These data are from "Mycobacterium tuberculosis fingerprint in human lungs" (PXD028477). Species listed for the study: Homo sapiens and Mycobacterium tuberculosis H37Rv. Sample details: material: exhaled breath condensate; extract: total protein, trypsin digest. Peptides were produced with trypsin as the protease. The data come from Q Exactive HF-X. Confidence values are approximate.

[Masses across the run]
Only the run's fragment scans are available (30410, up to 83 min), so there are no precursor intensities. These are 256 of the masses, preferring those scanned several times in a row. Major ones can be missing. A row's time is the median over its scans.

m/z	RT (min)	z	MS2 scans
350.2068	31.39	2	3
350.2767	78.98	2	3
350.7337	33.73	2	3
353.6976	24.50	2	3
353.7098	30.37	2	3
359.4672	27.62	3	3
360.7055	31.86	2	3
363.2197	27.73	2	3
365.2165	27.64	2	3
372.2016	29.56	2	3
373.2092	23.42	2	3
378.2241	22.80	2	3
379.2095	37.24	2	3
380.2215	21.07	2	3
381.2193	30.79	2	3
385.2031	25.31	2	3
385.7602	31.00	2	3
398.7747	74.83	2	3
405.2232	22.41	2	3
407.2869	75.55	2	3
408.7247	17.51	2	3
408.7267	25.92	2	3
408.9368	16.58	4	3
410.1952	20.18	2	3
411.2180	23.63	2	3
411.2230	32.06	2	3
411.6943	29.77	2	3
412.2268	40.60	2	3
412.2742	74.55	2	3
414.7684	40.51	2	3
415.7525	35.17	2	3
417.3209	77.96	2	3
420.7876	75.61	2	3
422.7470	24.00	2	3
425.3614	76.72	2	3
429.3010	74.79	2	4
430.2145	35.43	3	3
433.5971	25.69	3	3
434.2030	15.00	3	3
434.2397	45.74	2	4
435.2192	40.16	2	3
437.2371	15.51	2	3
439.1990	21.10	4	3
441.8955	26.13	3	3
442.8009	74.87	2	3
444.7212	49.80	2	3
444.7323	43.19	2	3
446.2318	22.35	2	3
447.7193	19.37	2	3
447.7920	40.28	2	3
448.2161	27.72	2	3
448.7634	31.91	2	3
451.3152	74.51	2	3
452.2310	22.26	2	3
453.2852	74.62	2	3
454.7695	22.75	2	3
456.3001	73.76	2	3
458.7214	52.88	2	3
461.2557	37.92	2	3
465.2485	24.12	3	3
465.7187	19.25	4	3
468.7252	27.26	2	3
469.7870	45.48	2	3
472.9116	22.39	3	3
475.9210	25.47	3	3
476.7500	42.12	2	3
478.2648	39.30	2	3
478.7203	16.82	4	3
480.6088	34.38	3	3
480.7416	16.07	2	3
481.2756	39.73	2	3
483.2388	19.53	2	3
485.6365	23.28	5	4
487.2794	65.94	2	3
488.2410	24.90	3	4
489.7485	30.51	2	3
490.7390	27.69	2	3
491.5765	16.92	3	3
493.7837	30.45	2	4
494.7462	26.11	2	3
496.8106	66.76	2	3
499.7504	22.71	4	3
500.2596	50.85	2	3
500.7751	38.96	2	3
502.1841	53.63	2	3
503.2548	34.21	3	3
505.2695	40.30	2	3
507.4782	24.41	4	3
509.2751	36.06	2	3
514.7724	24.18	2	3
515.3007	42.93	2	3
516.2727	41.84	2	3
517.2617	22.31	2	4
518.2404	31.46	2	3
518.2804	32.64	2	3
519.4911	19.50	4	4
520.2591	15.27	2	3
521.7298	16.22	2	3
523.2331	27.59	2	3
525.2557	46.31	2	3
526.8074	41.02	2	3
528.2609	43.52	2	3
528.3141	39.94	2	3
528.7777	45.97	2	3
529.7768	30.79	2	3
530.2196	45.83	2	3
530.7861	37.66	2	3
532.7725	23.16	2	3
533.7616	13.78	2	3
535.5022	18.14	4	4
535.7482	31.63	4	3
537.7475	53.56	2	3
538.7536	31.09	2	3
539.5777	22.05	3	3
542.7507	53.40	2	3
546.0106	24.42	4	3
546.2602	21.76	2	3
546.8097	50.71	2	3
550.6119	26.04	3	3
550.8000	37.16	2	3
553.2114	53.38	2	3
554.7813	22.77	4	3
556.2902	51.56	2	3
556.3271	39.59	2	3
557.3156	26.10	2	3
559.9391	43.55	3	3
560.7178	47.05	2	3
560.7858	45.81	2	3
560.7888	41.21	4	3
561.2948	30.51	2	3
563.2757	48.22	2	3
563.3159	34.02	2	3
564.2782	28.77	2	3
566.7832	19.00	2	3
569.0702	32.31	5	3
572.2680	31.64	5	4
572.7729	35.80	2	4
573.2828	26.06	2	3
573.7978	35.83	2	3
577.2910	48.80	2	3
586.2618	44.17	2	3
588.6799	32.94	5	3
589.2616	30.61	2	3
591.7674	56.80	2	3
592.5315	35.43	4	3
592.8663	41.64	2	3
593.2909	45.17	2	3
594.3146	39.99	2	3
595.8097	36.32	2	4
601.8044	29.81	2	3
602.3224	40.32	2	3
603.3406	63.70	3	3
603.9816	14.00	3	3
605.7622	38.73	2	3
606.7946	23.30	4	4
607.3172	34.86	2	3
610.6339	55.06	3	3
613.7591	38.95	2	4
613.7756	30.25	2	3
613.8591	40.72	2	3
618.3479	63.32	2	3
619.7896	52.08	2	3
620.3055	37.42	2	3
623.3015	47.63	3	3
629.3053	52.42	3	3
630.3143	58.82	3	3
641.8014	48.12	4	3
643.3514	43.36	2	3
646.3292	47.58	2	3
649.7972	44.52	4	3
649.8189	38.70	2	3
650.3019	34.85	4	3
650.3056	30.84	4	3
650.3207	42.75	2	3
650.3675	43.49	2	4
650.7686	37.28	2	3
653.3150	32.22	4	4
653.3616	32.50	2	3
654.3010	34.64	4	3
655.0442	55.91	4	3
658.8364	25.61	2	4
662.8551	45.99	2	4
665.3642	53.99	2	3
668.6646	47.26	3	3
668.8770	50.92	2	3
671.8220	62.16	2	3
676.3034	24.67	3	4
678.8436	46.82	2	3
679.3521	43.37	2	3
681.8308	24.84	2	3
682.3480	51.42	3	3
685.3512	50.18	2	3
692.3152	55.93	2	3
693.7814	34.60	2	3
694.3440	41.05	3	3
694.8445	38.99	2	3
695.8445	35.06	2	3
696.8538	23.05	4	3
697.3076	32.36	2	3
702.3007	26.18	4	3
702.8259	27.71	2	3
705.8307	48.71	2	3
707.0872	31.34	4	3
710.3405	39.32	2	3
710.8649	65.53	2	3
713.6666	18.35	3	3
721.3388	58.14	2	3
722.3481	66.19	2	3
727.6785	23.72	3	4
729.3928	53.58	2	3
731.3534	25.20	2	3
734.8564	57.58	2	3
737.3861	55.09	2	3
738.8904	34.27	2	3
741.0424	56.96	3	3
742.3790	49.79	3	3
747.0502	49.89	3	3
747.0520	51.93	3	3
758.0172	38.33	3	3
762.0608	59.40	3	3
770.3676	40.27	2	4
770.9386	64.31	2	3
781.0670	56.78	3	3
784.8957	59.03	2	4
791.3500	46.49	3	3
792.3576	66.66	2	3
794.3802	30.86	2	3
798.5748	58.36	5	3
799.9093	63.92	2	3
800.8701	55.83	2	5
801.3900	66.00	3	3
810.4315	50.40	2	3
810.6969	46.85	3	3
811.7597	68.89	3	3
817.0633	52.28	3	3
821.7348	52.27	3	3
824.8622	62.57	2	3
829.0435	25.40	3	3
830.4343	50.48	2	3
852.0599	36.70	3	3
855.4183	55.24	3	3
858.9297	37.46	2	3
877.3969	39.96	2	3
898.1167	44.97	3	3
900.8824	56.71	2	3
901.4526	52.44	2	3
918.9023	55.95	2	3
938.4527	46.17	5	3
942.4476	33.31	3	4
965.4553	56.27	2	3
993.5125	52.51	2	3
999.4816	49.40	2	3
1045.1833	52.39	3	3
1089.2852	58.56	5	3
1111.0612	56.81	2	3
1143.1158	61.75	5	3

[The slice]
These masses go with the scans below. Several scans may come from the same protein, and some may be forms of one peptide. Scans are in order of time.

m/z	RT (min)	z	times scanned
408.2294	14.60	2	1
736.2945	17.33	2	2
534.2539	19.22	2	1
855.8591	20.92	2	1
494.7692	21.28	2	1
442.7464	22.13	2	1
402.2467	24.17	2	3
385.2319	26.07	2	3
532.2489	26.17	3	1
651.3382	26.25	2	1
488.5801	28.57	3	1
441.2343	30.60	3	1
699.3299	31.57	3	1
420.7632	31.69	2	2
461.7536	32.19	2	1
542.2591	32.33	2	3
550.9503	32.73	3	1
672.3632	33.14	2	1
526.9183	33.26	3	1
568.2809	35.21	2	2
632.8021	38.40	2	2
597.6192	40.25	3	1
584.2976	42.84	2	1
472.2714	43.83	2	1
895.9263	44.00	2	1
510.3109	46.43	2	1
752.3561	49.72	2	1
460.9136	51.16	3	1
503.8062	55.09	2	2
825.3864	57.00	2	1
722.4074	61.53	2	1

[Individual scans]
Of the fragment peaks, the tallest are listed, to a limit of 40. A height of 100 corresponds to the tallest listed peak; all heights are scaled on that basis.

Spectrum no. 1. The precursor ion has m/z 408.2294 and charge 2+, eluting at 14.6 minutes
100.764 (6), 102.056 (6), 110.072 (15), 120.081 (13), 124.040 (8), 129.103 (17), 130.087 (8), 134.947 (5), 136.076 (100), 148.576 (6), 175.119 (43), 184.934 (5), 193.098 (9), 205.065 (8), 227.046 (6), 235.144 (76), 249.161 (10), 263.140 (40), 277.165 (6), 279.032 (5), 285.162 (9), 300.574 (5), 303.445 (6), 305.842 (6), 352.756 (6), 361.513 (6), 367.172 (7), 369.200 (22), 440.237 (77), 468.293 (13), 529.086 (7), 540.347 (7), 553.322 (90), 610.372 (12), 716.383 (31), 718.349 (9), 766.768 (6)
Peak labels: 175.12 y(1) +R | 369.20 y(3) +GH | 440.24 y(4) +A | 553.32 y(5) +I | 277.17 y(5)^2 | 716.38 y(6) +Y | 263.14 b(2) +VY | 235.14 a(2) | 110.07 imm H | 136.08 imm Y
Suggested sequence: VYIAGHR
Chance of being right: 99%
Source protein: GDP-L-fucose synthase (epiA, P71791)

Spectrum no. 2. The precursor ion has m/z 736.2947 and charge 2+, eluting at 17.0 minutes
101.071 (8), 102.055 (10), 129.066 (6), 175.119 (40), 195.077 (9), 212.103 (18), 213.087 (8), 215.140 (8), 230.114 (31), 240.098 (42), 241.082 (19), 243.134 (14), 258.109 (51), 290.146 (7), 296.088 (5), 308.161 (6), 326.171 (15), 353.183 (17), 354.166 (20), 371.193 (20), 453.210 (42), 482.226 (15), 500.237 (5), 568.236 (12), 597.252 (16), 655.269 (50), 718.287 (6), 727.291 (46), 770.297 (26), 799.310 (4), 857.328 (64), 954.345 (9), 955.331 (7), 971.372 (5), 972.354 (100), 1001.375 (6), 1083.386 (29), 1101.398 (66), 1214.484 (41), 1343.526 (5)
Peak labels: 175.12 y(1) +R | 290.15 y(2) +D | 453.21 y(3) +Y | 568.24 y(4) +D | 655.27 y(5) +S | 770.30 y(6) +D | 857.33 y(7) +S | 972.35 y(8) +N[Deamidated] | 1101.40 y(9) +E | 1214.48 y(10) +I | 1343.53 y(11) +E | 258.11 b(2) +QE | 371.19 b(3) +I | 500.24 b(4) +E | 954.35 y(8)-18 | 955.33 y(8)-17 | 1083.39 y(9)-18 | 240.10 b(2)-18 | 241.08 b(2)-17 | 353.18 b(3)-18 | 354.17 b(3)-17 | 482.23 b(4)-18 | 597.25 b(5)-18 | 799.31 b(7)-18 | 1001.38 b(9)-18 | 101.07 a(1) | 230.11 a(2) | 727.29 parent-18^2 | 215.14 internal EI-28 | 243.13 internal EI | 102.06 imm E
Suggested sequence: QEIEN[Deamidated]SDSDYDR
Chance of being right: 99%
Source protein: Chaperonin GroEL 2 (groEL2, P9WPE7)

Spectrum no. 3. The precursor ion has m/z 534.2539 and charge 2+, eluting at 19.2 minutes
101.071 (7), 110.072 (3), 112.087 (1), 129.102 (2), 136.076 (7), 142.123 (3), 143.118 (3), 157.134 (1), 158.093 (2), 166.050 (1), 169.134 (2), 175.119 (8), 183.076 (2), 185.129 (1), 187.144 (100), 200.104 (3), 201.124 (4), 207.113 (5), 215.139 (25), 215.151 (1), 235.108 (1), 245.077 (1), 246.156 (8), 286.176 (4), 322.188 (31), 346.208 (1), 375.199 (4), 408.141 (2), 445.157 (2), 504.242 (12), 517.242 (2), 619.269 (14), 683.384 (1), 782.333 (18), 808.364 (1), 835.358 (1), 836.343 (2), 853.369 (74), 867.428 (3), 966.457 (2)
Peak labels: 175.12 y(1) +R | 246.16 y(2) +A | 375.20 y(3) +E | 504.24 y(4) +E | 619.27 y(5) +D | 782.33 y(6) +Y | 853.37 y(7) +A | 966.46 y(8) +I | 215.14 b(2) +TI | 286.18 b(3) +A | 158.09 y(1)-17 | 835.36 y(7)-18 | 836.34 y(7)-17 | 187.14 a(2) | 157.13 internal IA-28 | 185.13 internal IA | 207.11 internal AY-28 | 235.11 internal AY | 245.08 internal DE | 408.14 internal YDE | 445.16 internal DEEA | 112.09 imm R-17 | 136.08 imm Y
Suggested sequence: TIAYDEEAR
Chance of being right: 99%
Source protein: Chaperonin GroEL 2 (groEL2, P9WPE7)

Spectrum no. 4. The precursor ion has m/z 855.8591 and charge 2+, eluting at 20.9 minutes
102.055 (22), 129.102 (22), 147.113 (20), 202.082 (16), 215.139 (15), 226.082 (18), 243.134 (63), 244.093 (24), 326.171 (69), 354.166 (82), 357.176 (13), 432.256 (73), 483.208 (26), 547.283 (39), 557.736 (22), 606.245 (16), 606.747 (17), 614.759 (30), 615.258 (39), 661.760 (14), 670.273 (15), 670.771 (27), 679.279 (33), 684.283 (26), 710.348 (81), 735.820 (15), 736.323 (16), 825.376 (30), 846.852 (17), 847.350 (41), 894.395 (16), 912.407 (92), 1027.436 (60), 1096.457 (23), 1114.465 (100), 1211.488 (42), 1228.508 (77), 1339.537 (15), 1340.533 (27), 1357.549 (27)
Peak labels: 147.11 y(1) +K | 432.26 y(3) +RE | 547.28 y(4) +D | 710.35 y(5) +Y | 825.38 y(6) +D | 912.41 y(7) +S | 1027.44 y(8) +D | 1114.47 y(9) +S | 557.74 y(9)^2 | 1228.51 y(10) +N | 614.76 y(10)^2 | 1357.55 y(11) +E | 679.28 y(11)^2 | 735.82 y(12)^2 +I | 354.17 b(3) +[Gln->pyro-Glu]-QEI | 483.21 b(4) +E | 684.28 b(6) +NS | 129.10 y(1)-18 | 894.40 y(7)-18 | 1096.46 y(9)-18 | 1211.49 y(10)-17 | 606.25 y(10)-17^2 | 1339.54 y(11)-18 | 1340.53 y(11)-17 | 670.27 y(11)-18^2 | 670.77 y(11)-17^2 | 326.17 a(3) | 846.85 parent-18^2 | 847.35 parent-17^2 | 202.08 internal NS | 215.14 internal EI-28 | 226.08 internal EN-18 | 243.13 internal EI | 244.09 internal EN | 357.18 internal IEN | 102.06 imm E | 606.75 y(10)-17^2 isotope | 615.26 y(10)^2 isotope | 736.32 y(12)^2 isotope
Suggested sequence: [Gln->pyro-Glu]-QEIENSDSDYDREK
Chance of being right: 99%
Source protein: Chaperonin GroEL 2 (groEL2, P9WPE7)

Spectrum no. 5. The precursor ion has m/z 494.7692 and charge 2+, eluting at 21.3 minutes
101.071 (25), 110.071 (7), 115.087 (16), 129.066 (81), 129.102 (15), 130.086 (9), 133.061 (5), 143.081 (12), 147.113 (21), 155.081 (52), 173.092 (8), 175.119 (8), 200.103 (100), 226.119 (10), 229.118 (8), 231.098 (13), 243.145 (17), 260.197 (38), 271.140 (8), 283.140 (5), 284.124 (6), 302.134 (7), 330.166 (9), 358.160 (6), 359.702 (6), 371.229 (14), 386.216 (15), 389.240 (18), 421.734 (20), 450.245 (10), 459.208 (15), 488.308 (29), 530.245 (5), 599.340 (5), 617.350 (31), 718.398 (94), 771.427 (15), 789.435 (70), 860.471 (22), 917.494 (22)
Peak labels: 147.11 y(1) +K | 260.20 y(2) +L | 389.24 y(3) +E | 488.31 y(4) +V | 617.35 y(5) +E | 718.40 y(6) +T | 359.70 y(6)^2 | 789.44 y(7) +A | 860.47 y(8) +A | 917.49 y(9) +G | 129.07 b(2) +AG | 200.10 b(3) +A | 271.14 b(4) +A | 129.10 y(1)-18 | 130.09 y(1)-17 | 371.23 y(3)-18 | 599.34 y(5)-18 | 771.43 y(7)-18 | 386.22 y(7)-18^2 | 421.73 y(8)-18^2 | 450.25 y(9)-18^2 | 101.07 a(2) | 243.15 a(4) | 115.09 internal AA-28 | 143.08 internal AA | 155.08 internal AT-18 | 173.09 internal AT | 229.12 internal EV | 231.10 internal TE | 284.12 internal ATE-18 | 302.13 internal ATE | 330.17 internal TEV | 358.16 internal EVE | 459.21 internal TEVE
Suggested sequence: AGAATEVELK
Chance of being right: 99%
Source protein: Chaperonin GroEL 2 (groEL2, P9WPE7)

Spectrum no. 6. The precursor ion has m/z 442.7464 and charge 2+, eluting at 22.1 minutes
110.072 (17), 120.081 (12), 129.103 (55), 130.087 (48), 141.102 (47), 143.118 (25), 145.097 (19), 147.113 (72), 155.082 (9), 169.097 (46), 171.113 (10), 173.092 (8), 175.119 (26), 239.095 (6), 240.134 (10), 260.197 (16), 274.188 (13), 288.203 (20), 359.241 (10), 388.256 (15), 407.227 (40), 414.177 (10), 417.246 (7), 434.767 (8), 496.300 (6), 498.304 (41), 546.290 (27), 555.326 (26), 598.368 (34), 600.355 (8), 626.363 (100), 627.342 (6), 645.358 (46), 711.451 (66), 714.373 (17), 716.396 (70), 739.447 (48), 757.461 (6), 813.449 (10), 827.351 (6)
Peak labels: 175.12 y(1) +R | 288.20 y(2) +L | 417.25 y(3) +E | 546.29 y(4) +E | 645.36 y(5) +V | 716.40 y(6) +A | 813.45 y(7) +P | 407.23 y(7)^2 | 169.10 b(2) +AP | 240.13 b(3) +A | 627.34 y(5)-18 | 141.10 a(2)
Suggested sequence: APAVEELR
Chance of being right: 99%
Source protein: Probable conserved transmembrane alanine rich protein (Rv2843, I6YAE2)

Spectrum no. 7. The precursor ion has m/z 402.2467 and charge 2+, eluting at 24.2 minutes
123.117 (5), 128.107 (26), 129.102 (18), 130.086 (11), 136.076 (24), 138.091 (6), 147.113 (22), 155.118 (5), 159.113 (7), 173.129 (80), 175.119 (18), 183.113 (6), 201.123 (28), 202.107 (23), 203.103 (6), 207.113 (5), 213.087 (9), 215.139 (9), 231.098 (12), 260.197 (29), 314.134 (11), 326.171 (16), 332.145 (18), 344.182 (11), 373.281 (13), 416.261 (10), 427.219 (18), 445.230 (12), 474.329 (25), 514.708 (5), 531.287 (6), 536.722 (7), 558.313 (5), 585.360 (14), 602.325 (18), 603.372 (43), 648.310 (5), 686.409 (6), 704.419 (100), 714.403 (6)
Peak labels: 147.11 y(1) +K | 260.20 y(2) +L | 373.28 y(3) +L | 474.33 y(4) +T | 603.37 y(5) +E | 704.42 y(6) +T | 201.12 b(2) +VT | 129.10 y(1)-18 | 130.09 y(1)-17 | 585.36 y(5)-18 | 686.41 y(6)-18 | 183.11 b(2)-18 | 173.13 a(2) | 203.10 internal TE-28 | 213.09 internal TE-18 | 215.14 internal TL | 231.10 internal TE | 314.13 internal TET-18 | 326.17 internal ETL-18 | 332.15 internal TET | 344.18 internal ETL | 445.23 internal TETL
Suggested sequence: VTETLLK
Chance of being right: 98%
Source protein: Chaperonin GroEL 2 (groEL2, P9WPE7) (or a close relative)

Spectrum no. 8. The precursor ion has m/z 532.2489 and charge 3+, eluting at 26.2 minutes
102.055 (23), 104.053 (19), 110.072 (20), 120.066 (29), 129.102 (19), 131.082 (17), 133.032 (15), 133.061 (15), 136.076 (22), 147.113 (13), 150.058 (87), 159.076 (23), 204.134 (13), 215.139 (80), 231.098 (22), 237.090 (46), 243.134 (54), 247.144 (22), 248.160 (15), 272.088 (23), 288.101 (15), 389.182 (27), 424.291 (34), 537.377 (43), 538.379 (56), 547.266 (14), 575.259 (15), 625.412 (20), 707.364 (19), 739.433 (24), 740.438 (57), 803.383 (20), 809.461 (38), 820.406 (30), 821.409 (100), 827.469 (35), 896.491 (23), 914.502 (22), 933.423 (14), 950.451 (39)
Peak labels: 147.11 y(1) +K | 204.13 y(2) +G | 159.08 b(2) +TG | 129.10 y(1)-18 | 131.08 a(2) | 102.06 imm E | 104.05 imm M | 110.07 imm H | 136.08 imm Y
Suggested sequence: TGSAIAQHWM[Oxidation]YEGK
Chance of being right: 35%
Alternatives: something unlisted, 65%
Source protein: ATP synthase subunit alpha (atpA, P9WPU7), if the peptide is right

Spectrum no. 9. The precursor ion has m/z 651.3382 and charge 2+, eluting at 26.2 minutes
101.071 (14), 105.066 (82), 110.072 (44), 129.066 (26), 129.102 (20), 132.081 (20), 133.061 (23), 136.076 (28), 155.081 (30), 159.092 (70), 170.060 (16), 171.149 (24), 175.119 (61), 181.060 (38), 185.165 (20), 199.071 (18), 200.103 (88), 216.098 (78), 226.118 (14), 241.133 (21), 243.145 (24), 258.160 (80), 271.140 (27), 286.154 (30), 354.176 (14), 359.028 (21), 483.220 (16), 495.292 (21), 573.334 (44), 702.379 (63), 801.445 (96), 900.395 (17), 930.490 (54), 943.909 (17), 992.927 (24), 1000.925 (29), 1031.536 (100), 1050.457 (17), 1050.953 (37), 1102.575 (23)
Compared with scan 5, the neutral mass is about 313.14 Da heavier. Recurring here: scan 5's b(2), b(3) and b(4). Moved by the same mass: that scan's y(2) to 573.33 (y(4) here), y(3) to 702.38 (y(5) here), y(4) to 801.45 (y(6) here), y(5) to 930.49 (y(7) here), y(6) to 1031.54 (y(8) here).
Peak labels: 175.12 y(1) +R | 573.33 y(4) +LK[Formyl]E | 702.38 y(5) +E | 801.45 y(6) +V | 930.49 y(7) +E | 1031.54 y(8) +T | 1102.58 y(9) +A | 129.07 b(2) +AG | 200.10 b(3) +A | 271.14 b(4) +A | 286.15 y(2)-18 | 354.18 b(5)-18 | 483.22 b(6)-18 | 101.07 a(2) | 243.15 a(4)
Suggested sequence: AGAATEVELK[Formyl]ER
Chance of being right: 90%
Source protein: Chaperonin GroEL 2 (groEL2, P9WPE7)

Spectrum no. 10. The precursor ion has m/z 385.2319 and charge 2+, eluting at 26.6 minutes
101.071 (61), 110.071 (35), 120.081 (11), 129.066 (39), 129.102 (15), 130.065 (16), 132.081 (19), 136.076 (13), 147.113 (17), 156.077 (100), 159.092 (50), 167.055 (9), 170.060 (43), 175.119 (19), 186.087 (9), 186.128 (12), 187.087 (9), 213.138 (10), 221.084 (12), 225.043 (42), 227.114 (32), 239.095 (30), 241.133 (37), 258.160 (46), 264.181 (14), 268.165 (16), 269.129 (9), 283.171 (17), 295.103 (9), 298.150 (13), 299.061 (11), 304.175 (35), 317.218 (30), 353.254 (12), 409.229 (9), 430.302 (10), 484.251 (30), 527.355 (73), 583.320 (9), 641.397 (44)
Peak labels: 147.11 y(1) +K | 317.22 y(3) +GL | 430.30 y(4) +L | 527.36 y(5) +P | 264.18 y(5)^2 | 641.40 y(6) +N | 129.07 b(2) +GA | 129.10 y(1)-18 | 101.07 a(2) | 268.17 internal PLG
Suggested sequence: GANPLGLK
Chance of being right: 99%
Source protein: Chaperonin GroEL 2 (groEL2, P9WPE7)

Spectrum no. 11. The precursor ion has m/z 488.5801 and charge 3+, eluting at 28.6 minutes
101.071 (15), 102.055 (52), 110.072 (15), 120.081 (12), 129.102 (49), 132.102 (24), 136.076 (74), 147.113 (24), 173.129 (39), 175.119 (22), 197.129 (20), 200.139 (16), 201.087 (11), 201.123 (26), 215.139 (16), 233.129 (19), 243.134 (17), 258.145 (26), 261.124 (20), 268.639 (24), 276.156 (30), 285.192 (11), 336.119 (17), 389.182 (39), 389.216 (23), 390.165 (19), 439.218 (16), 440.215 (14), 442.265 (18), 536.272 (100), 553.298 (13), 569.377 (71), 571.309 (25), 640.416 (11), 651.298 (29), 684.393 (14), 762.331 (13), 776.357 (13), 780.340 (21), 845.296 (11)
Peak labels: 147.11 y(1) +K | 276.16 y(2) +E | 439.22 y(3) +Y | 536.27 y(4) +P | 268.64 y(4)^2 | 651.30 y(5) +D | 780.34 y(6) +E | 200.14 b(2) +AK | 442.27 b(4) +EI | 571.31 b(5) +E | 684.39 b(6) +L | 129.10 y(1)-18 | 258.15 y(2)-18 | 762.33 y(6)-18 | 553.30 b(5)-18 | 215.14 internal EI-28 | 233.13 internal PY-28 | 243.13 internal EI | 261.12 internal PY | 390.17 internal PYE | 102.06 imm E | 136.08 imm Y
Suggested sequence: AKEIELEDPYEK
Chance of being right: 99%
Source protein: Chaperonin GroEL 2 (groEL2, P9WPE7)

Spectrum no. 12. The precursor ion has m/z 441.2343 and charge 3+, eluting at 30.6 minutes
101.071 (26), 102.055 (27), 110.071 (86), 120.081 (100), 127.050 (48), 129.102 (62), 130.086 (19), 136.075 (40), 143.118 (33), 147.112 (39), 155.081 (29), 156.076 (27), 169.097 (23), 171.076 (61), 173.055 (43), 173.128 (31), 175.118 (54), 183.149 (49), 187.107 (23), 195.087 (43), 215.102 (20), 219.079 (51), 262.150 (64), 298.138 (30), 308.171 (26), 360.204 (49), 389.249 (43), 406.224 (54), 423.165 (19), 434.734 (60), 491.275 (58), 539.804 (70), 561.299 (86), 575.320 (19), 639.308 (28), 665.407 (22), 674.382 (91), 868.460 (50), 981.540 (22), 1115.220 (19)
Peak labels: 175.12 y(1) +R | 389.25 y(3) +TL | 561.30 y(5) +GD | 674.38 y(6) +I | 406.22 y(7)^2 +H | 868.46 y(8) +G | 434.73 y(8)^2 | 981.54 y(9) +I | 491.28 y(9)^2 | 539.80 y(10)^2 +P | 360.20 y(10)^3 | 575.32 y(11)^2 +A | 173.06 b(2) +GD | 169.10 internal AP | 195.09 internal GH | 308.17 internal IGH | 110.07 imm H
Suggested sequence: GDAPIGHIGDTLR
Chance of being right: 99%
Source protein: Possible exported alanine and valine rich protein (Rv2668, P71965)

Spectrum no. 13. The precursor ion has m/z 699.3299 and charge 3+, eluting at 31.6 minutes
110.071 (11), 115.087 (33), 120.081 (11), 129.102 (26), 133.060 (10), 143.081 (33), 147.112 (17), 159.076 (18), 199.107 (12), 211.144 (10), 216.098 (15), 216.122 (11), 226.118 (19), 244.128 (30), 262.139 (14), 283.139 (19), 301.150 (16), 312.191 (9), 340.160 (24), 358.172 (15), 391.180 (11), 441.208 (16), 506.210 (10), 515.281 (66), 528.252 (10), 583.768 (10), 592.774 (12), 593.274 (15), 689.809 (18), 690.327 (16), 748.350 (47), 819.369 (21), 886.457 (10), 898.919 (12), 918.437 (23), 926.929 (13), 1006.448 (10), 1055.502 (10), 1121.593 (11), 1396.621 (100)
Peak labels: 147.11 y(1) +K | 262.14 y(2) +D | 391.18 y(3) +E | 506.21 y(4) +D | 690.33 y(6) +AL | 819.37 y(7) +E | 918.44 y(8) +V | 1055.50 y(9) +H | 528.25 y(9)^2 | 592.77 y(10)^2 +E | 1396.62 y(12) +PD | 748.35 y(13)^2 +V | 926.93 y(18)^2 | 143.08 b(2) +AA | 244.13 b(3) +T | 301.15 b(4) +G | 358.17 b(5) +G | 129.10 y(1)-18 | 583.77 y(10)-18^2 | 689.81 y(12)-18^2 | 226.12 b(3)-18 | 283.14 b(4)-18 | 340.16 b(5)-18 | 115.09 a(2) | 159.08 internal TG | 216.10 internal TGG | 110.07 imm H | 593.27 y(10)^2 isotope
Suggested sequence: AATGGGSVVPDEHVEALDEDK
Chance of being right: 99%
Source protein: ATP synthase subunit alpha (atpA, P9WPU7)

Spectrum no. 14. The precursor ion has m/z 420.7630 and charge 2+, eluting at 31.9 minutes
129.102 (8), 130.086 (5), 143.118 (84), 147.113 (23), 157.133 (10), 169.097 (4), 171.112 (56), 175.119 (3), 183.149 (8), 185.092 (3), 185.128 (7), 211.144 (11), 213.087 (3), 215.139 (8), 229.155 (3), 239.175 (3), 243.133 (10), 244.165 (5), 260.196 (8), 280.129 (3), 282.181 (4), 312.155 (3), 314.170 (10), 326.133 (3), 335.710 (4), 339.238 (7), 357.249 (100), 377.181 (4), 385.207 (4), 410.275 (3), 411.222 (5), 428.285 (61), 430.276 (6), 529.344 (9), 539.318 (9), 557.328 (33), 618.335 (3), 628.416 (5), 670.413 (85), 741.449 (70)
Peak labels: 147.11 y(1) +K | 260.20 y(2) +L | 357.25 y(3) +P | 428.29 y(4) +A | 557.33 y(5) +E | 670.41 y(6) +L | 335.71 y(6)^2 | 741.45 y(7) +A | 171.11 b(2) +VA | 129.10 y(1)-18 | 130.09 y(1)-17 | 339.24 y(3)-18 | 410.28 y(4)-18 | 539.32 y(5)-18 | 143.12 a(2) | 157.13 internal AL-28 | 169.10 internal AP | 183.15 internal PL-28 | 185.13 internal AL | 211.14 internal PL | 215.14 internal LE-28 | 243.13 internal LE | 282.18 internal APL | 314.17 internal ALE | 385.21 internal ALEA
Suggested sequence: VALEAPLK
Chance of being right: 99%
Source protein: Chaperonin GroEL 2 (groEL2, P9WPE7)
Likely also present: DPVVAALR [z=2] - 175.12 y(1) | 213.09 b(2) | 312.16 b(3) | 411.22 b(4) | 430.28 y(4) | 529.34 y(5) | 628.42 y(6)

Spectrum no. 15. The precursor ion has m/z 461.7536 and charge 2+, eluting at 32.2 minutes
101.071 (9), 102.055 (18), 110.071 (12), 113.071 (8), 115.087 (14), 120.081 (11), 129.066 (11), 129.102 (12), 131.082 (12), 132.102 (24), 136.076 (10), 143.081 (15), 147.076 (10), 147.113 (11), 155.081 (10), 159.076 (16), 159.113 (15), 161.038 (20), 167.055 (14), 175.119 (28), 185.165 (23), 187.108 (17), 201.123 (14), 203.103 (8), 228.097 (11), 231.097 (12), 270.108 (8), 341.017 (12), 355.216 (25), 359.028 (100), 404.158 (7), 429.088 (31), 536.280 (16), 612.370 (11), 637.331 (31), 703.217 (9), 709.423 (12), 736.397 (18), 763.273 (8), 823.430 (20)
Peak labels: 175.12 y(1) +R | 536.28 y(4) +FVD | 637.33 y(5) +T | 736.40 y(6) +V | 823.43 y(7) +S | 187.11 b(2) +VS | 159.11 a(2) | 120.08 imm F
Suggested sequence: VSVTFVDR
Chance of being right: 99%
Source protein: Probable conserved transmembrane protein (Rv3435c, O06252)

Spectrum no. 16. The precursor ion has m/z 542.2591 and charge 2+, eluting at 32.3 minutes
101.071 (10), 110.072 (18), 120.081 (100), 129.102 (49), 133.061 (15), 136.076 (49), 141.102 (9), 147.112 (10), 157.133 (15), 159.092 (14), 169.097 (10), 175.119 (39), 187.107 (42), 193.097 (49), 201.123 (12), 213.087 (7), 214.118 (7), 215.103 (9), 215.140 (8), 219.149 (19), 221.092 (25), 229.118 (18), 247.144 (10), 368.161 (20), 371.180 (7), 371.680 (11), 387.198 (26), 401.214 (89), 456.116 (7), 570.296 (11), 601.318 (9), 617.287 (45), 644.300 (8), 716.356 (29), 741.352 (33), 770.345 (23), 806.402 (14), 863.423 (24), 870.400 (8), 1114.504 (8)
Peak labels: 175.12 y(1) +R | 401.21 y(3) +PE | 617.29 y(5) +TD | 716.36 y(6) +V | 863.42 y(7) +F | 221.09 b(2) +GY | 368.16 b(3) +F | 193.10 a(2) | 201.12 internal VT | 213.09 internal DP | 219.15 internal FV-28 | 247.14 internal FV | 120.08 imm F | 136.08 imm Y
Suggested sequence: GYFVTDPER
Chance of being right: 99%
Source protein: Chaperonin GroEL 2 (groEL2, P9WPE7)

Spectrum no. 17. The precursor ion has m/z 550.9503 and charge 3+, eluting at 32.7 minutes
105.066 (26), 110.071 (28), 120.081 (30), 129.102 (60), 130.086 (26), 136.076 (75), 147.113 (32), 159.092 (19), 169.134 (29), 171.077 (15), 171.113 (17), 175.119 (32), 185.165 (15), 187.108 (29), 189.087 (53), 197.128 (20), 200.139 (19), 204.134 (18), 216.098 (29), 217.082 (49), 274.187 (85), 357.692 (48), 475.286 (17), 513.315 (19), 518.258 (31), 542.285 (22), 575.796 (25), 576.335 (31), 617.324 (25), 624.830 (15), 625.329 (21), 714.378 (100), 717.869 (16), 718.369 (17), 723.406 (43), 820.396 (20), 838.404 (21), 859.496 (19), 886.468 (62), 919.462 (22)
Peak labels: 175.12 y(1) +R | 274.19 y(2) +V | 518.26 y(4) +ED | 617.32 y(5) +V | 714.38 y(6) +P | 357.69 y(6)^2 | 171.11 b(2) +LG | 838.40 b(9) | 820.40 b(9)-18 | 919.46 b(10)-18 | 216.10 internal GTG | 110.07 imm H
Suggested sequence: LGTGGHLDSVPVEDVR
Chance of being right: 90%
Source protein: ATP synthase subunit alpha (atpA, P9WPU7)

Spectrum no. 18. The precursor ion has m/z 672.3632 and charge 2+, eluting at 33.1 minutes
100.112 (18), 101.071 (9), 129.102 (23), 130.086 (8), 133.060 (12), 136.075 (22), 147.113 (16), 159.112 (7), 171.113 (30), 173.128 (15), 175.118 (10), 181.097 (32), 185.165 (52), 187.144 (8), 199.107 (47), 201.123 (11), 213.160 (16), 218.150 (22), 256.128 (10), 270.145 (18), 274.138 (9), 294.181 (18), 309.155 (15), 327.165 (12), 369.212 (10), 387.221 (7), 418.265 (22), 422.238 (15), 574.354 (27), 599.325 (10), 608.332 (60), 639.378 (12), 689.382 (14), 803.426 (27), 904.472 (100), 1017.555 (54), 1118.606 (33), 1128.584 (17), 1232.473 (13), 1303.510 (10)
Peak labels: 147.11 y(1) +K | 218.15 y(2) +A | 418.27 y(4) +SI | 574.35 y(6) +GV | 689.38 y(7) +D | 803.43 y(8) +N | 904.47 y(9) +T | 1017.56 y(10) +I | 1118.61 y(11) +T | 608.33 y(12)^2 +P | 327.17 b(4) | 129.10 y(1)-18 | 130.09 y(1)-17 | 201.12 y(2)-17 | 599.33 y(12)-18^2 | 309.16 b(4)-18 | 422.24 b(5)-18 | 101.07 a(2) | 171.11 internal PT-28 | 181.10 internal PT-18 | 199.11 internal PT | 270.15 internal APT
Suggested sequence: GAPTITNDGVSIAK
Chance of being right: 99%
Source protein: Chaperonin GroEL 2 (groEL2, P9WPE7)

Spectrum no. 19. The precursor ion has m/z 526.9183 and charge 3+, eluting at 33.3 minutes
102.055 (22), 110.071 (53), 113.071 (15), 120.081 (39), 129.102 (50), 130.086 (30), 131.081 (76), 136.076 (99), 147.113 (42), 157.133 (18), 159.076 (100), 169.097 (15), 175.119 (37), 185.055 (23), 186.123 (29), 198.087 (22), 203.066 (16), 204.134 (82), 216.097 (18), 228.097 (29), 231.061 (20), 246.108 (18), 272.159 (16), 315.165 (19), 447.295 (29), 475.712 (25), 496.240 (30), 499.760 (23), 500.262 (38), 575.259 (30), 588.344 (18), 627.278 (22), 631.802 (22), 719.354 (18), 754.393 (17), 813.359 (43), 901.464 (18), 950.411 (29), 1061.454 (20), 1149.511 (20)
Peak labels: 147.11 y(1) +K | 204.13 y(2) +G | 496.24 y(4) +YE | 627.28 y(5) +M | 813.36 y(6) +W | 950.41 y(7) +H | 475.71 y(7)^2 | 1149.51 y(9) +AQ | 575.26 y(9)^2 | 631.80 y(10)^2 +I | 159.08 b(2) +TG | 246.11 b(3) +S | 129.10 y(1)-18 | 130.09 y(1)-17 | 186.12 y(2)-18 | 315.17 y(3)-18 | 1061.45 y(8)-17 | 228.10 b(3)-18 | 131.08 a(2) | 198.09 internal GSA-18 | 216.10 internal GSA | 272.16 internal SAI | 102.06 imm E | 110.07 imm H | 136.08 imm Y
Suggested sequence: TGSAIAQHWMYEGK
Chance of being right: 99%
Source protein: ATP synthase subunit alpha (atpA, P9WPU7)

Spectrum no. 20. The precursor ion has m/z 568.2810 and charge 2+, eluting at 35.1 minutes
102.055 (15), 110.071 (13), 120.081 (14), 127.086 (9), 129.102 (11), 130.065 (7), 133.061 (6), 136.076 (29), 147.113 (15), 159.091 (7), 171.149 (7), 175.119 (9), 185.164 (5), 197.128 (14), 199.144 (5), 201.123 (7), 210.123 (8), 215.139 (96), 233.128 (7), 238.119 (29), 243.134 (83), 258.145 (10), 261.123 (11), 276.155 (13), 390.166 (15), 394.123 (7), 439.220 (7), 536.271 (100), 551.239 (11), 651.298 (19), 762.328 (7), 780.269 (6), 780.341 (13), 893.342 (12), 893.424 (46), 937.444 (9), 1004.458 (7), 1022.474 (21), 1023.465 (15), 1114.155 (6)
Relative to scan 11, this peptide measures about 328.17 Da lighter. The peaks in common include that scan's y(1), y(2), y(3), y(4), y(5) and y(6). Shifted by that mass: that scan's b(5) to 243.13 (b(2) here).
Peak labels: 147.11 y(1) +K | 276.16 y(2) +E | 439.22 y(3) +Y | 536.27 y(4) +P | 651.30 y(5) +D | 780.34 y(6) +E | 893.42 y(7) +L | 1022.47 y(8) +E | 243.13 b(2) +IE | 129.10 y(1)-18 | 258.15 y(2)-18 | 762.33 y(6)-18 | 1004.46 y(8)-18 | 215.14 a(2) | 233.13 internal PY-28 | 261.12 internal PY | 390.17 internal PYE | 102.06 imm E | 136.08 imm Y
Suggested sequence: IELEDPYEK
Chance of being right: 99%
Source protein: Chaperonin GroEL 2 (groEL2, P9WPE7)

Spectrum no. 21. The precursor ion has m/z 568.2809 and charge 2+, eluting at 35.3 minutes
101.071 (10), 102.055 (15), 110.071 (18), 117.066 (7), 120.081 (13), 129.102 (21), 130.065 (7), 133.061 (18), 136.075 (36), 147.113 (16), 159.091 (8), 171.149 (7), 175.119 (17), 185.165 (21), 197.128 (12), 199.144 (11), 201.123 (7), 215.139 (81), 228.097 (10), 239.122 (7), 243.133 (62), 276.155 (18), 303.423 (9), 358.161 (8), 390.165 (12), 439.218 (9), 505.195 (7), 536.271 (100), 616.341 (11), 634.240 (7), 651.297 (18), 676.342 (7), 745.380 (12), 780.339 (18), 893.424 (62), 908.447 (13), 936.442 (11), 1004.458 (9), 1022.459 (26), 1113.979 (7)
Same precursor as scan 20 and at about the same time. Recurring here: scan 20's y(1), y(2), y(3), y(4), y(5), y(6), y(7) and y(8).
Peak labels: 147.11 y(1) +K | 276.16 y(2) +E | 439.22 y(3) +Y | 536.27 y(4) +P | 651.30 y(5) +D | 780.34 y(6) +E | 893.42 y(7) +L | 1022.46 y(8) +E | 243.13 b(2) +IE | 129.10 y(1)-18 | 1004.46 y(8)-18 | 215.14 a(2) | 358.16 internal LED | 390.17 internal PYE | 505.20 internal EDPY | 102.06 imm E | 136.08 imm Y
Suggested sequence: IELEDPYEK
Chance of being right: 99%
Source protein: Chaperonin GroEL 2 (groEL2, P9WPE7)

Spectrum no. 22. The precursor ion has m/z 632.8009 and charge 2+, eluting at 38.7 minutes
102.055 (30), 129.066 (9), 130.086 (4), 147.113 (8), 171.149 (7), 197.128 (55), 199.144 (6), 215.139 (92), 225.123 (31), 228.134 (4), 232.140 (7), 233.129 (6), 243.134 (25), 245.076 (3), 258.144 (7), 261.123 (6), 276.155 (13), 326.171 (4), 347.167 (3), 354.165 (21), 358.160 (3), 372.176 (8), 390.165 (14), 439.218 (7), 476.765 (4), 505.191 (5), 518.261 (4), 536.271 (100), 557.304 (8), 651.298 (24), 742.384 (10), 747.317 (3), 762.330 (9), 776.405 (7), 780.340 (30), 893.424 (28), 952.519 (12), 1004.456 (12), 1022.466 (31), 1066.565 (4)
Against scan 20, this peptide measures about 129.04 Da heavier. Shared peaks include scan 20's y(1), y(2), y(3), y(4), y(5), y(6), y(7) and y(8). Moved by the same mass: scan 20's b(2) to 372.18 (b(3) here).
Peak labels: 147.11 y(1) +K | 276.16 y(2) +E | 439.22 y(3) +Y | 536.27 y(4) +P | 651.30 y(5) +D | 780.34 y(6) +E | 893.42 y(7) +L | 1022.47 y(8) +E | 243.13 b(2) +EI | 372.18 b(3) +E | 130.09 y(1)-17 | 258.14 y(2)-18 | 518.26 y(4)-18 | 762.33 y(6)-18 | 1004.46 y(8)-18 | 225.12 b(2)-18 | 354.17 b(3)-18 | 102.06 a(1) | 215.14 a(2) | 233.13 internal PY-28 | 245.08 internal ED | 261.12 internal PY | 358.16 internal LED | 390.17 internal PYE | 505.19 internal EDPY
Suggested sequence: EIELEDPYEK
Chance of being right: 99%
Source protein: Chaperonin GroEL 2 (groEL2, P9WPE7)
Likely also present: VVNPLGQPIDGR [z=2] - 199.14 b(2) | 232.14 y(2) | 347.17 y(3) | 557.30 y(5) | 742.38 y(7) | 952.52 y(9) | 1066.57 y(10)

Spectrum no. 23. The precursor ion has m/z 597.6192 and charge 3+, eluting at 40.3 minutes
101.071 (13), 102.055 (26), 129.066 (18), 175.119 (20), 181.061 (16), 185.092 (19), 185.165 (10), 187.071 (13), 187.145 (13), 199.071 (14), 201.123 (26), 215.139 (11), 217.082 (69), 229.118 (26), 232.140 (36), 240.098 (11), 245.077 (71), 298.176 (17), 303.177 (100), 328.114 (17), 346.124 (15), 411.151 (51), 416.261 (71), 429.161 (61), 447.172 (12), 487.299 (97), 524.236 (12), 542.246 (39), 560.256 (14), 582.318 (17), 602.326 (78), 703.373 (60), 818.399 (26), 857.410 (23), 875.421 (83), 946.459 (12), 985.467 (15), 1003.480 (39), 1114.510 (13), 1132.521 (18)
Peak labels: 175.12 y(1) +R | 232.14 y(2) +G | 303.18 y(3) +A | 416.26 y(4) +I | 487.30 y(5) +A | 602.33 y(6) +D | 703.37 y(7) +T | 818.40 y(8) +D | 875.42 y(9) +G | 946.46 y(10) +A | 1003.48 y(11) +G | 1132.52 y(12) +E | 245.08 b(2) +DE | 346.12 b(3) +T | 447.17 b(4) +T | 560.26 b(5) +I | 857.41 y(9)-18 | 985.47 y(11)-18 | 1114.51 y(12)-18 | 328.11 b(3)-18 | 429.16 b(4)-18 | 542.25 b(5)-18 | 217.08 a(2) | 101.07 internal GA-28 | 129.07 internal GA | 187.07 internal EG | 187.15 internal TI-28 | 201.12 internal VE-28 | 215.14 internal TI | 229.12 internal VE | 102.06 imm E
Suggested sequence: DETTIVEGAGDTDAIAGR
Chance of being right: 99%
Source protein: Chaperonin GroEL 2 (groEL2, P9WPE7)

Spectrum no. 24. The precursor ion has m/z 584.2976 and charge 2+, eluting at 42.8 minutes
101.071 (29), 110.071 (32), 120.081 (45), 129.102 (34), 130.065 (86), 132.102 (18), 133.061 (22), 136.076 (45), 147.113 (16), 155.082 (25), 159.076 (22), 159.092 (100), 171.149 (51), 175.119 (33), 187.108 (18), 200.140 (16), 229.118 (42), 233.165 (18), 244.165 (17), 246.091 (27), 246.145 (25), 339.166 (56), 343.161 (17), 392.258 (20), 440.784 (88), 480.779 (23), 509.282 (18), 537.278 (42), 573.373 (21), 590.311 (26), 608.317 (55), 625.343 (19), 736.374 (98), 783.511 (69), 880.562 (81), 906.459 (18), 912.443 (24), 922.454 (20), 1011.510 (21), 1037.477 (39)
Peak labels: 132.10 y(1) +L | 246.15 y(2) +N | 159.08 b(2) +TG | 537.28 b(5) +QHL | 608.32 b(6) +A | 736.37 b(7) +Q | 922.45 b(8) +W | 229.12 y(2)-17 | 590.31 b(6)-18 | 509.28 a(5) | 101.07 imm Q | 110.07 imm H | 159.09 imm W
Suggested sequence: TGQHLAQWNL
Chance of being right: 99%
Source protein: Possible exported alanine and valine rich protein (Rv2668, P71965)

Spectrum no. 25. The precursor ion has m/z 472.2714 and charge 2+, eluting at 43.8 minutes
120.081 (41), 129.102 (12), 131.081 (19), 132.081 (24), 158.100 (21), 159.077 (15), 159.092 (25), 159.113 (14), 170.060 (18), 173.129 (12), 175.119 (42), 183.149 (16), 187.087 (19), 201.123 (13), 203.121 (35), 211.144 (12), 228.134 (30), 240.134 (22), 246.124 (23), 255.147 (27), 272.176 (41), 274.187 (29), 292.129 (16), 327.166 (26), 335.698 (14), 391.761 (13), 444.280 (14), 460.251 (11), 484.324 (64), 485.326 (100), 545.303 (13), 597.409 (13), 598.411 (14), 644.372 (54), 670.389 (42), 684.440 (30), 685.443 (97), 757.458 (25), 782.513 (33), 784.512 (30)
Peak labels: 175.12 y(1) +R | 545.30 y(4) +EQL | 644.37 y(5) +V | 757.46 y(6) +I | 272.18 a(2) | 159.09 imm W
Suggested sequence: WIVEQLR
Chance of being right: 98%
Source protein: GTPase Era (era, P9WNK9)

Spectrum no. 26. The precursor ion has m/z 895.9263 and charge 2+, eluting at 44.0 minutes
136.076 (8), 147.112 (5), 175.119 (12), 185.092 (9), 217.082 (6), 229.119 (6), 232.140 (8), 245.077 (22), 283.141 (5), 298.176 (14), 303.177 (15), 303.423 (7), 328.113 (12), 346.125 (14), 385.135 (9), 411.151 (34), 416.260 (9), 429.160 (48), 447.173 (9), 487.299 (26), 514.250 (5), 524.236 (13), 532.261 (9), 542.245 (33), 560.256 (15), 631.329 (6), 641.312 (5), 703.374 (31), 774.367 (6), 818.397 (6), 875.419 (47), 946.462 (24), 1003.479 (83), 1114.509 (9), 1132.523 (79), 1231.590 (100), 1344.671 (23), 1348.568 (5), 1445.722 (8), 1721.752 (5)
Same neutral mass as scan 23, at another charge, but 4 min later. The peaks in common include scan 23's y(4), y(5), y(7), y(8), y(9), y(10), y(11) and y(12).
Peak labels: 175.12 y(1) +R | 232.14 y(2) +G | 303.18 y(3) +A | 416.26 y(4) +I | 487.30 y(5) +A | 703.37 y(7) +TD | 818.40 y(8) +D | 875.42 y(9) +G | 946.46 y(10) +A | 1003.48 y(11) +G | 1132.52 y(12) +E | 1231.59 y(13) +V | 1344.67 y(14) +I | 1445.72 y(15) +T | 245.08 b(2) +DE | 346.13 b(3) +T | 447.17 b(4) +T | 560.26 b(5) +I | 1114.51 y(12)-18 | 328.11 b(3)-18 | 429.16 b(4)-18 | 542.25 b(5)-18 | 641.31 b(6)-18 | 217.08 a(2) | 532.26 a(5) | 229.12 internal VE
Suggested sequence: DETTIVEGAGDTDAIAGR
Chance of being right: 99%
Source protein: Chaperonin GroEL 2 (groEL2, P9WPE7)

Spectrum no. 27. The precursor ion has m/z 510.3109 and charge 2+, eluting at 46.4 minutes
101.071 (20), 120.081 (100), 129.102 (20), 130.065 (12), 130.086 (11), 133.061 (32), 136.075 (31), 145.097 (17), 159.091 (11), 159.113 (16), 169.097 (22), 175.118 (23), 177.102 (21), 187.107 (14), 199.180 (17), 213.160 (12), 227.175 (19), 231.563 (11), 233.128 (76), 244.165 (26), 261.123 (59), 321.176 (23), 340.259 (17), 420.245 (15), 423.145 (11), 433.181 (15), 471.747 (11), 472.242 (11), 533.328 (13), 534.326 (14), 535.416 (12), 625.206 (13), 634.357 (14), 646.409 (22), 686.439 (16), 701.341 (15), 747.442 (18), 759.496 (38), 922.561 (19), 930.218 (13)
Peak labels: 321.18 y(3) +SSK | 420.25 y(4) +V | 533.33 y(5) +L | 646.41 y(6) +L | 759.50 y(7) +I | 922.56 y(8) +Y | 261.12 b(2) +PY | 129.10 y(1)-18 | 130.09 y(1)-17 | 233.13 a(2) | 340.26 internal ILL | 136.08 imm Y
Suggested sequence: PYILLVSSK
Chance of being right: 99%
Source protein: Chaperonin GroEL 2 (groEL2, P9WPE7)

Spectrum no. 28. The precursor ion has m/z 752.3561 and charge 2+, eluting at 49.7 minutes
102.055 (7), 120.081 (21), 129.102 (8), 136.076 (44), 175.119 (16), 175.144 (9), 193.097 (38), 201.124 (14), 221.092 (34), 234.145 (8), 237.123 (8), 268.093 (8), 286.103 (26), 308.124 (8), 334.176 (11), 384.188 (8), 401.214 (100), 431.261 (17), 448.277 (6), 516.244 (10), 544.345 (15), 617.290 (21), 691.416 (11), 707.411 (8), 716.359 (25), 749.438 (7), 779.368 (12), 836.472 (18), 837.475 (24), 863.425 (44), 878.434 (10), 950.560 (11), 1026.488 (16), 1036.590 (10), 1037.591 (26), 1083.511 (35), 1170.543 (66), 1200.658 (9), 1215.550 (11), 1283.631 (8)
Relative to scan 16, this peptide measures about 420.19 Da heavier. The peaks in common include that scan's b(2), y(1), y(3), y(5), y(6) and y(7).
Peak labels: 175.12 y(1) +R | 401.21 y(3) +PE | 516.24 y(4) +D | 617.29 y(5) +T | 716.36 y(6) +V | 863.43 y(7) +F | 1026.49 y(8) +Y | 1083.51 y(9) +G | 1170.54 y(10) +S | 1283.63 y(11) +I | 221.09 b(2) +GY | 334.18 b(3) +I | 384.19 y(3)-17 | 193.10 a(2) | 201.12 internal IS | 308.12 internal SGY | 102.06 imm E | 120.08 imm F | 136.08 imm Y
Suggested sequence: GYISGYFVTDPER
Chance of being right: 99%
Source protein: Chaperonin GroEL 2 (groEL2, P9WPE7)

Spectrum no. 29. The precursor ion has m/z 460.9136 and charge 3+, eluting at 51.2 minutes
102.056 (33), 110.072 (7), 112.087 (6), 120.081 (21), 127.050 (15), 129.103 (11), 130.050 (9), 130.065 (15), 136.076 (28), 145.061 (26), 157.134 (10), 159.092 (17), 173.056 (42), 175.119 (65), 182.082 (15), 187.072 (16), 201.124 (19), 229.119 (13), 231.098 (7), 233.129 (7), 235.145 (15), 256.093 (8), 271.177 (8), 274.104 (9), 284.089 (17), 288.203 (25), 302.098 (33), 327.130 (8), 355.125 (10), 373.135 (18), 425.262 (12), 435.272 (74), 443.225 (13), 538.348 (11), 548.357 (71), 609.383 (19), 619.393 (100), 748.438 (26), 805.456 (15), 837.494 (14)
Peak labels: 175.12 y(1) +R | 425.26 y(3) +LH | 538.35 y(4) +L | 609.38 y(5) +A | 837.49 y(7) +DI | 229.12 b(2) +VE | 201.12 a(2) | 102.06 imm E | 110.07 imm H | 112.09 imm R-17 | 159.09 imm W
Suggested sequence: VEEWDIALLHR
Chance of being right: 90%
Source protein: Uncharacterized protein Rv2558 (Rv2558, P9WLA3)
Likely also present: DGEALFLR [z=2] - 173.06 b(2) | 288.20 y(2) | 302.10 b(3) | 373.14 b(4) | 435.27 y(3) | 548.36 y(4) | 619.39 y(5) | 748.44 y(6) | 805.46 y(7)

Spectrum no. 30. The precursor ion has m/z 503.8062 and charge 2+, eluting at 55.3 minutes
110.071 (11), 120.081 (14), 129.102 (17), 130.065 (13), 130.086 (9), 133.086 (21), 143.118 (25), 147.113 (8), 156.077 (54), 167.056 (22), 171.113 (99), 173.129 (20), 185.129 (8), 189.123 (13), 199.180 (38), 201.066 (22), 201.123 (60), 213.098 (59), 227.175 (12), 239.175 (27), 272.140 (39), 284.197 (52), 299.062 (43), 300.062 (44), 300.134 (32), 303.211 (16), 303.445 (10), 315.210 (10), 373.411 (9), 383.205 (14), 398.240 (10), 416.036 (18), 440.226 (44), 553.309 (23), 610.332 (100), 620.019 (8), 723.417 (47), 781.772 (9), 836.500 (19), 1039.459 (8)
Peak labels: 147.11 y(1) +K | 303.21 y(2) +R | 723.42 y(6) | 836.50 y(7) +L | 171.11 b(2) +GI | 284.20 b(3) +L | 129.10 y(1)-18 | 130.09 y(1)-17 | 143.12 a(2) | 120.08 imm F
Suggested sequence: GILFVSSRK
Chance of being right: 50%
Alternatives: something unlisted, 50%
Source protein: Protein shortage in chiasmata 1 ortholog (SHOC1, Q5VXU9, Homo sapiens), if the peptide is right

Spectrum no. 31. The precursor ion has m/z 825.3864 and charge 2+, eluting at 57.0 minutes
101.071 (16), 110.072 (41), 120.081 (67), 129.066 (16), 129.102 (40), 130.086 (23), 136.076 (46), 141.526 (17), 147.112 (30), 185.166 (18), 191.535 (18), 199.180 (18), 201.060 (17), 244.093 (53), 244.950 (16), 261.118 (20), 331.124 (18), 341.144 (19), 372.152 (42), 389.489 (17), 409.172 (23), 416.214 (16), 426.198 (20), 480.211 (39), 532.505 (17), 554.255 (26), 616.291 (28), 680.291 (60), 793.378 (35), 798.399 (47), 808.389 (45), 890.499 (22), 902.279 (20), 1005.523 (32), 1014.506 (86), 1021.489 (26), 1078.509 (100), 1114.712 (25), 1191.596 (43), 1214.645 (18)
Peak labels: 147.11 y(1) +K | 409.17 y(3) +M[Oxidation]D | 480.21 y(4) +A | 680.29 y(6) +AE | 793.38 y(7) +I | 1021.49 y(9) +DL | 1078.51 y(10) +G | 1191.60 y(11) +I | 129.07 b(2) +AG | 244.09 b(3) +D | 372.15 b(4) +Q | 129.10 y(1)-18 | 130.09 y(1)-17 | 416.21 y(4)-64 | 616.29 y(6)-64 | 1014.51 y(10)-64 | 554.26 b(6)-18 | 101.07 a(2) | 331.12 internal DQS
Suggested sequence: AGDQSIGDLIAEAM[Oxidation]DK
Chance of being right: 99%
Source protein: Chaperonin GroEL 2 (groEL2, P9WPE7)

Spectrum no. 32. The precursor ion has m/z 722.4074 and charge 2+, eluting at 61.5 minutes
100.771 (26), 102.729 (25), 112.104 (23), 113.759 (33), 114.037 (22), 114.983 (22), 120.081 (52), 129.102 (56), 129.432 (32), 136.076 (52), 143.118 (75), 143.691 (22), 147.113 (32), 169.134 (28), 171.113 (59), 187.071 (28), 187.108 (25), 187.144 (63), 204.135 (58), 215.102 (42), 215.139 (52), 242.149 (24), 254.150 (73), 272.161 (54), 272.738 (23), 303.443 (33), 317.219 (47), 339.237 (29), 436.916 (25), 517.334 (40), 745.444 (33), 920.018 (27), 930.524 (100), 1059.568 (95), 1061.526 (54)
Peak labels: 147.11 y(1) +K | 204.14 y(2) +G | 317.22 y(3) +L | 517.33 y(5) +SL | 745.44 y(7) +DL | 930.52 y(9) +NA | 1059.57 y(10) +E | 171.11 b(2) +GL | 272.16 b(3) +T | 129.10 y(1)-18 | 187.11 y(2)-17 | 254.15 b(3)-18 | 143.12 a(2) | 187.07 internal AD | 187.14 internal LT-28 | 215.14 internal LT
Suggested sequence: GLTLENADLSLLGK
Chance of being right: 99%
Source protein: Chaperonin GroEL 2 (groEL2, P9WPE7)

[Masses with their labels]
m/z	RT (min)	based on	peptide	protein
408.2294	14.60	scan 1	VYIAGHR	epiA
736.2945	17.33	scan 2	QEIEN[Deamidated]SDSDYDR	groEL2
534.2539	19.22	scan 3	TIAYDEEAR	groEL2
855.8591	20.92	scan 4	[Gln->pyro-Glu]-QEIENSDSDYDREK	groEL2
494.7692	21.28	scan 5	AGAATEVELK	groEL2
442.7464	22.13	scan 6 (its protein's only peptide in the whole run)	APAVEELR	Probable conserved transmembrane alanine rich protein (I6YAE2) (rests on one peptide)
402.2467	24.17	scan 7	VTETLLK	groEL2 (or a close relative)
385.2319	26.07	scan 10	GANPLGLK	groEL2
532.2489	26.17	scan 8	TGSAIAQHWM[Oxidation]YEGK (only a guess)	atpA, if the peptide is right
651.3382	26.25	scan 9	AGAATEVELK[Formyl]ER	groEL2
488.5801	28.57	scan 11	AKEIELEDPYEK	groEL2
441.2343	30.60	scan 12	GDAPIGHIGDTLR	Possible exported alanine and valine rich protein (P71965)
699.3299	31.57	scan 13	AATGGGSVVPDEHVEALDEDK	atpA
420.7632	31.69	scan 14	VALEAPLK	groEL2
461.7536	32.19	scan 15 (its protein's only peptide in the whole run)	VSVTFVDR	Probable conserved transmembrane protein (O06252) (rests on one peptide)
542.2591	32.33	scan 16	GYFVTDPER	groEL2
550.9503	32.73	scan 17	LGTGGHLDSVPVEDVR	atpA
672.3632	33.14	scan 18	GAPTITNDGVSIAK	groEL2
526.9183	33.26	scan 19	TGSAIAQHWMYEGK	atpA
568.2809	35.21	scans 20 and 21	IELEDPYEK	groEL2
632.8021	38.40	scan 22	EIELEDPYEK	groEL2
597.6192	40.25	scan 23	DETTIVEGAGDTDAIAGR	groEL2
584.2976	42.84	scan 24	TGQHLAQWNL	Possible exported alanine and valine rich protein (P71965)
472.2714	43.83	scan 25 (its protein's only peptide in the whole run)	WIVEQLR	era (rests on one peptide)
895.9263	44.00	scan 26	DETTIVEGAGDTDAIAGR	groEL2
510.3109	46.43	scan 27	PYILLVSSK	groEL2
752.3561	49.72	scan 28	GYISGYFVTDPER	groEL2
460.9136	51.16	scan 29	VEEWDIALLHR	Rv2558
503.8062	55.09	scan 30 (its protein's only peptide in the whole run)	GILFVSSRK (only a guess)	SHOC1, if the peptide is right (rests on one peptide)
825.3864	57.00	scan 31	AGDQSIGDLIAEAM[Oxidation]DK	groEL2
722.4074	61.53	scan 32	GLTLENADLSLLGK	groEL2

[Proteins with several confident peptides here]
- Scans 2, 3, 4, 5, 7, 9, 10, 11, 14, 16, 18, 20, 21, 22, 23, 26, 27, 28, 31 and 32: 18 peptides of Chaperonin GroEL 2 (groEL2, P9WPE7). These scans cover residues 4-12, 44-67, 109-116, 126-132, 151-166, 196-208, 216-224, 304-317, 326-343, 349-362, 379-390 and 442-449 of its 540 residues. 1 of the peptides could also come from a close relative.
- Scans 12 and 24: 2 peptides of Possible exported alanine and valine rich protein (Rv2668, P71965). These scans cover residues 30-42 and 164-173 of its 173 residues.
- Scans 13, 17 and 19: 3 peptides of ATP synthase subunit alpha (atpA, P9WPU7). These scans cover residues 252-265, 450-465 and 512-532 of its 549 residues. Scan 8 may belong here too.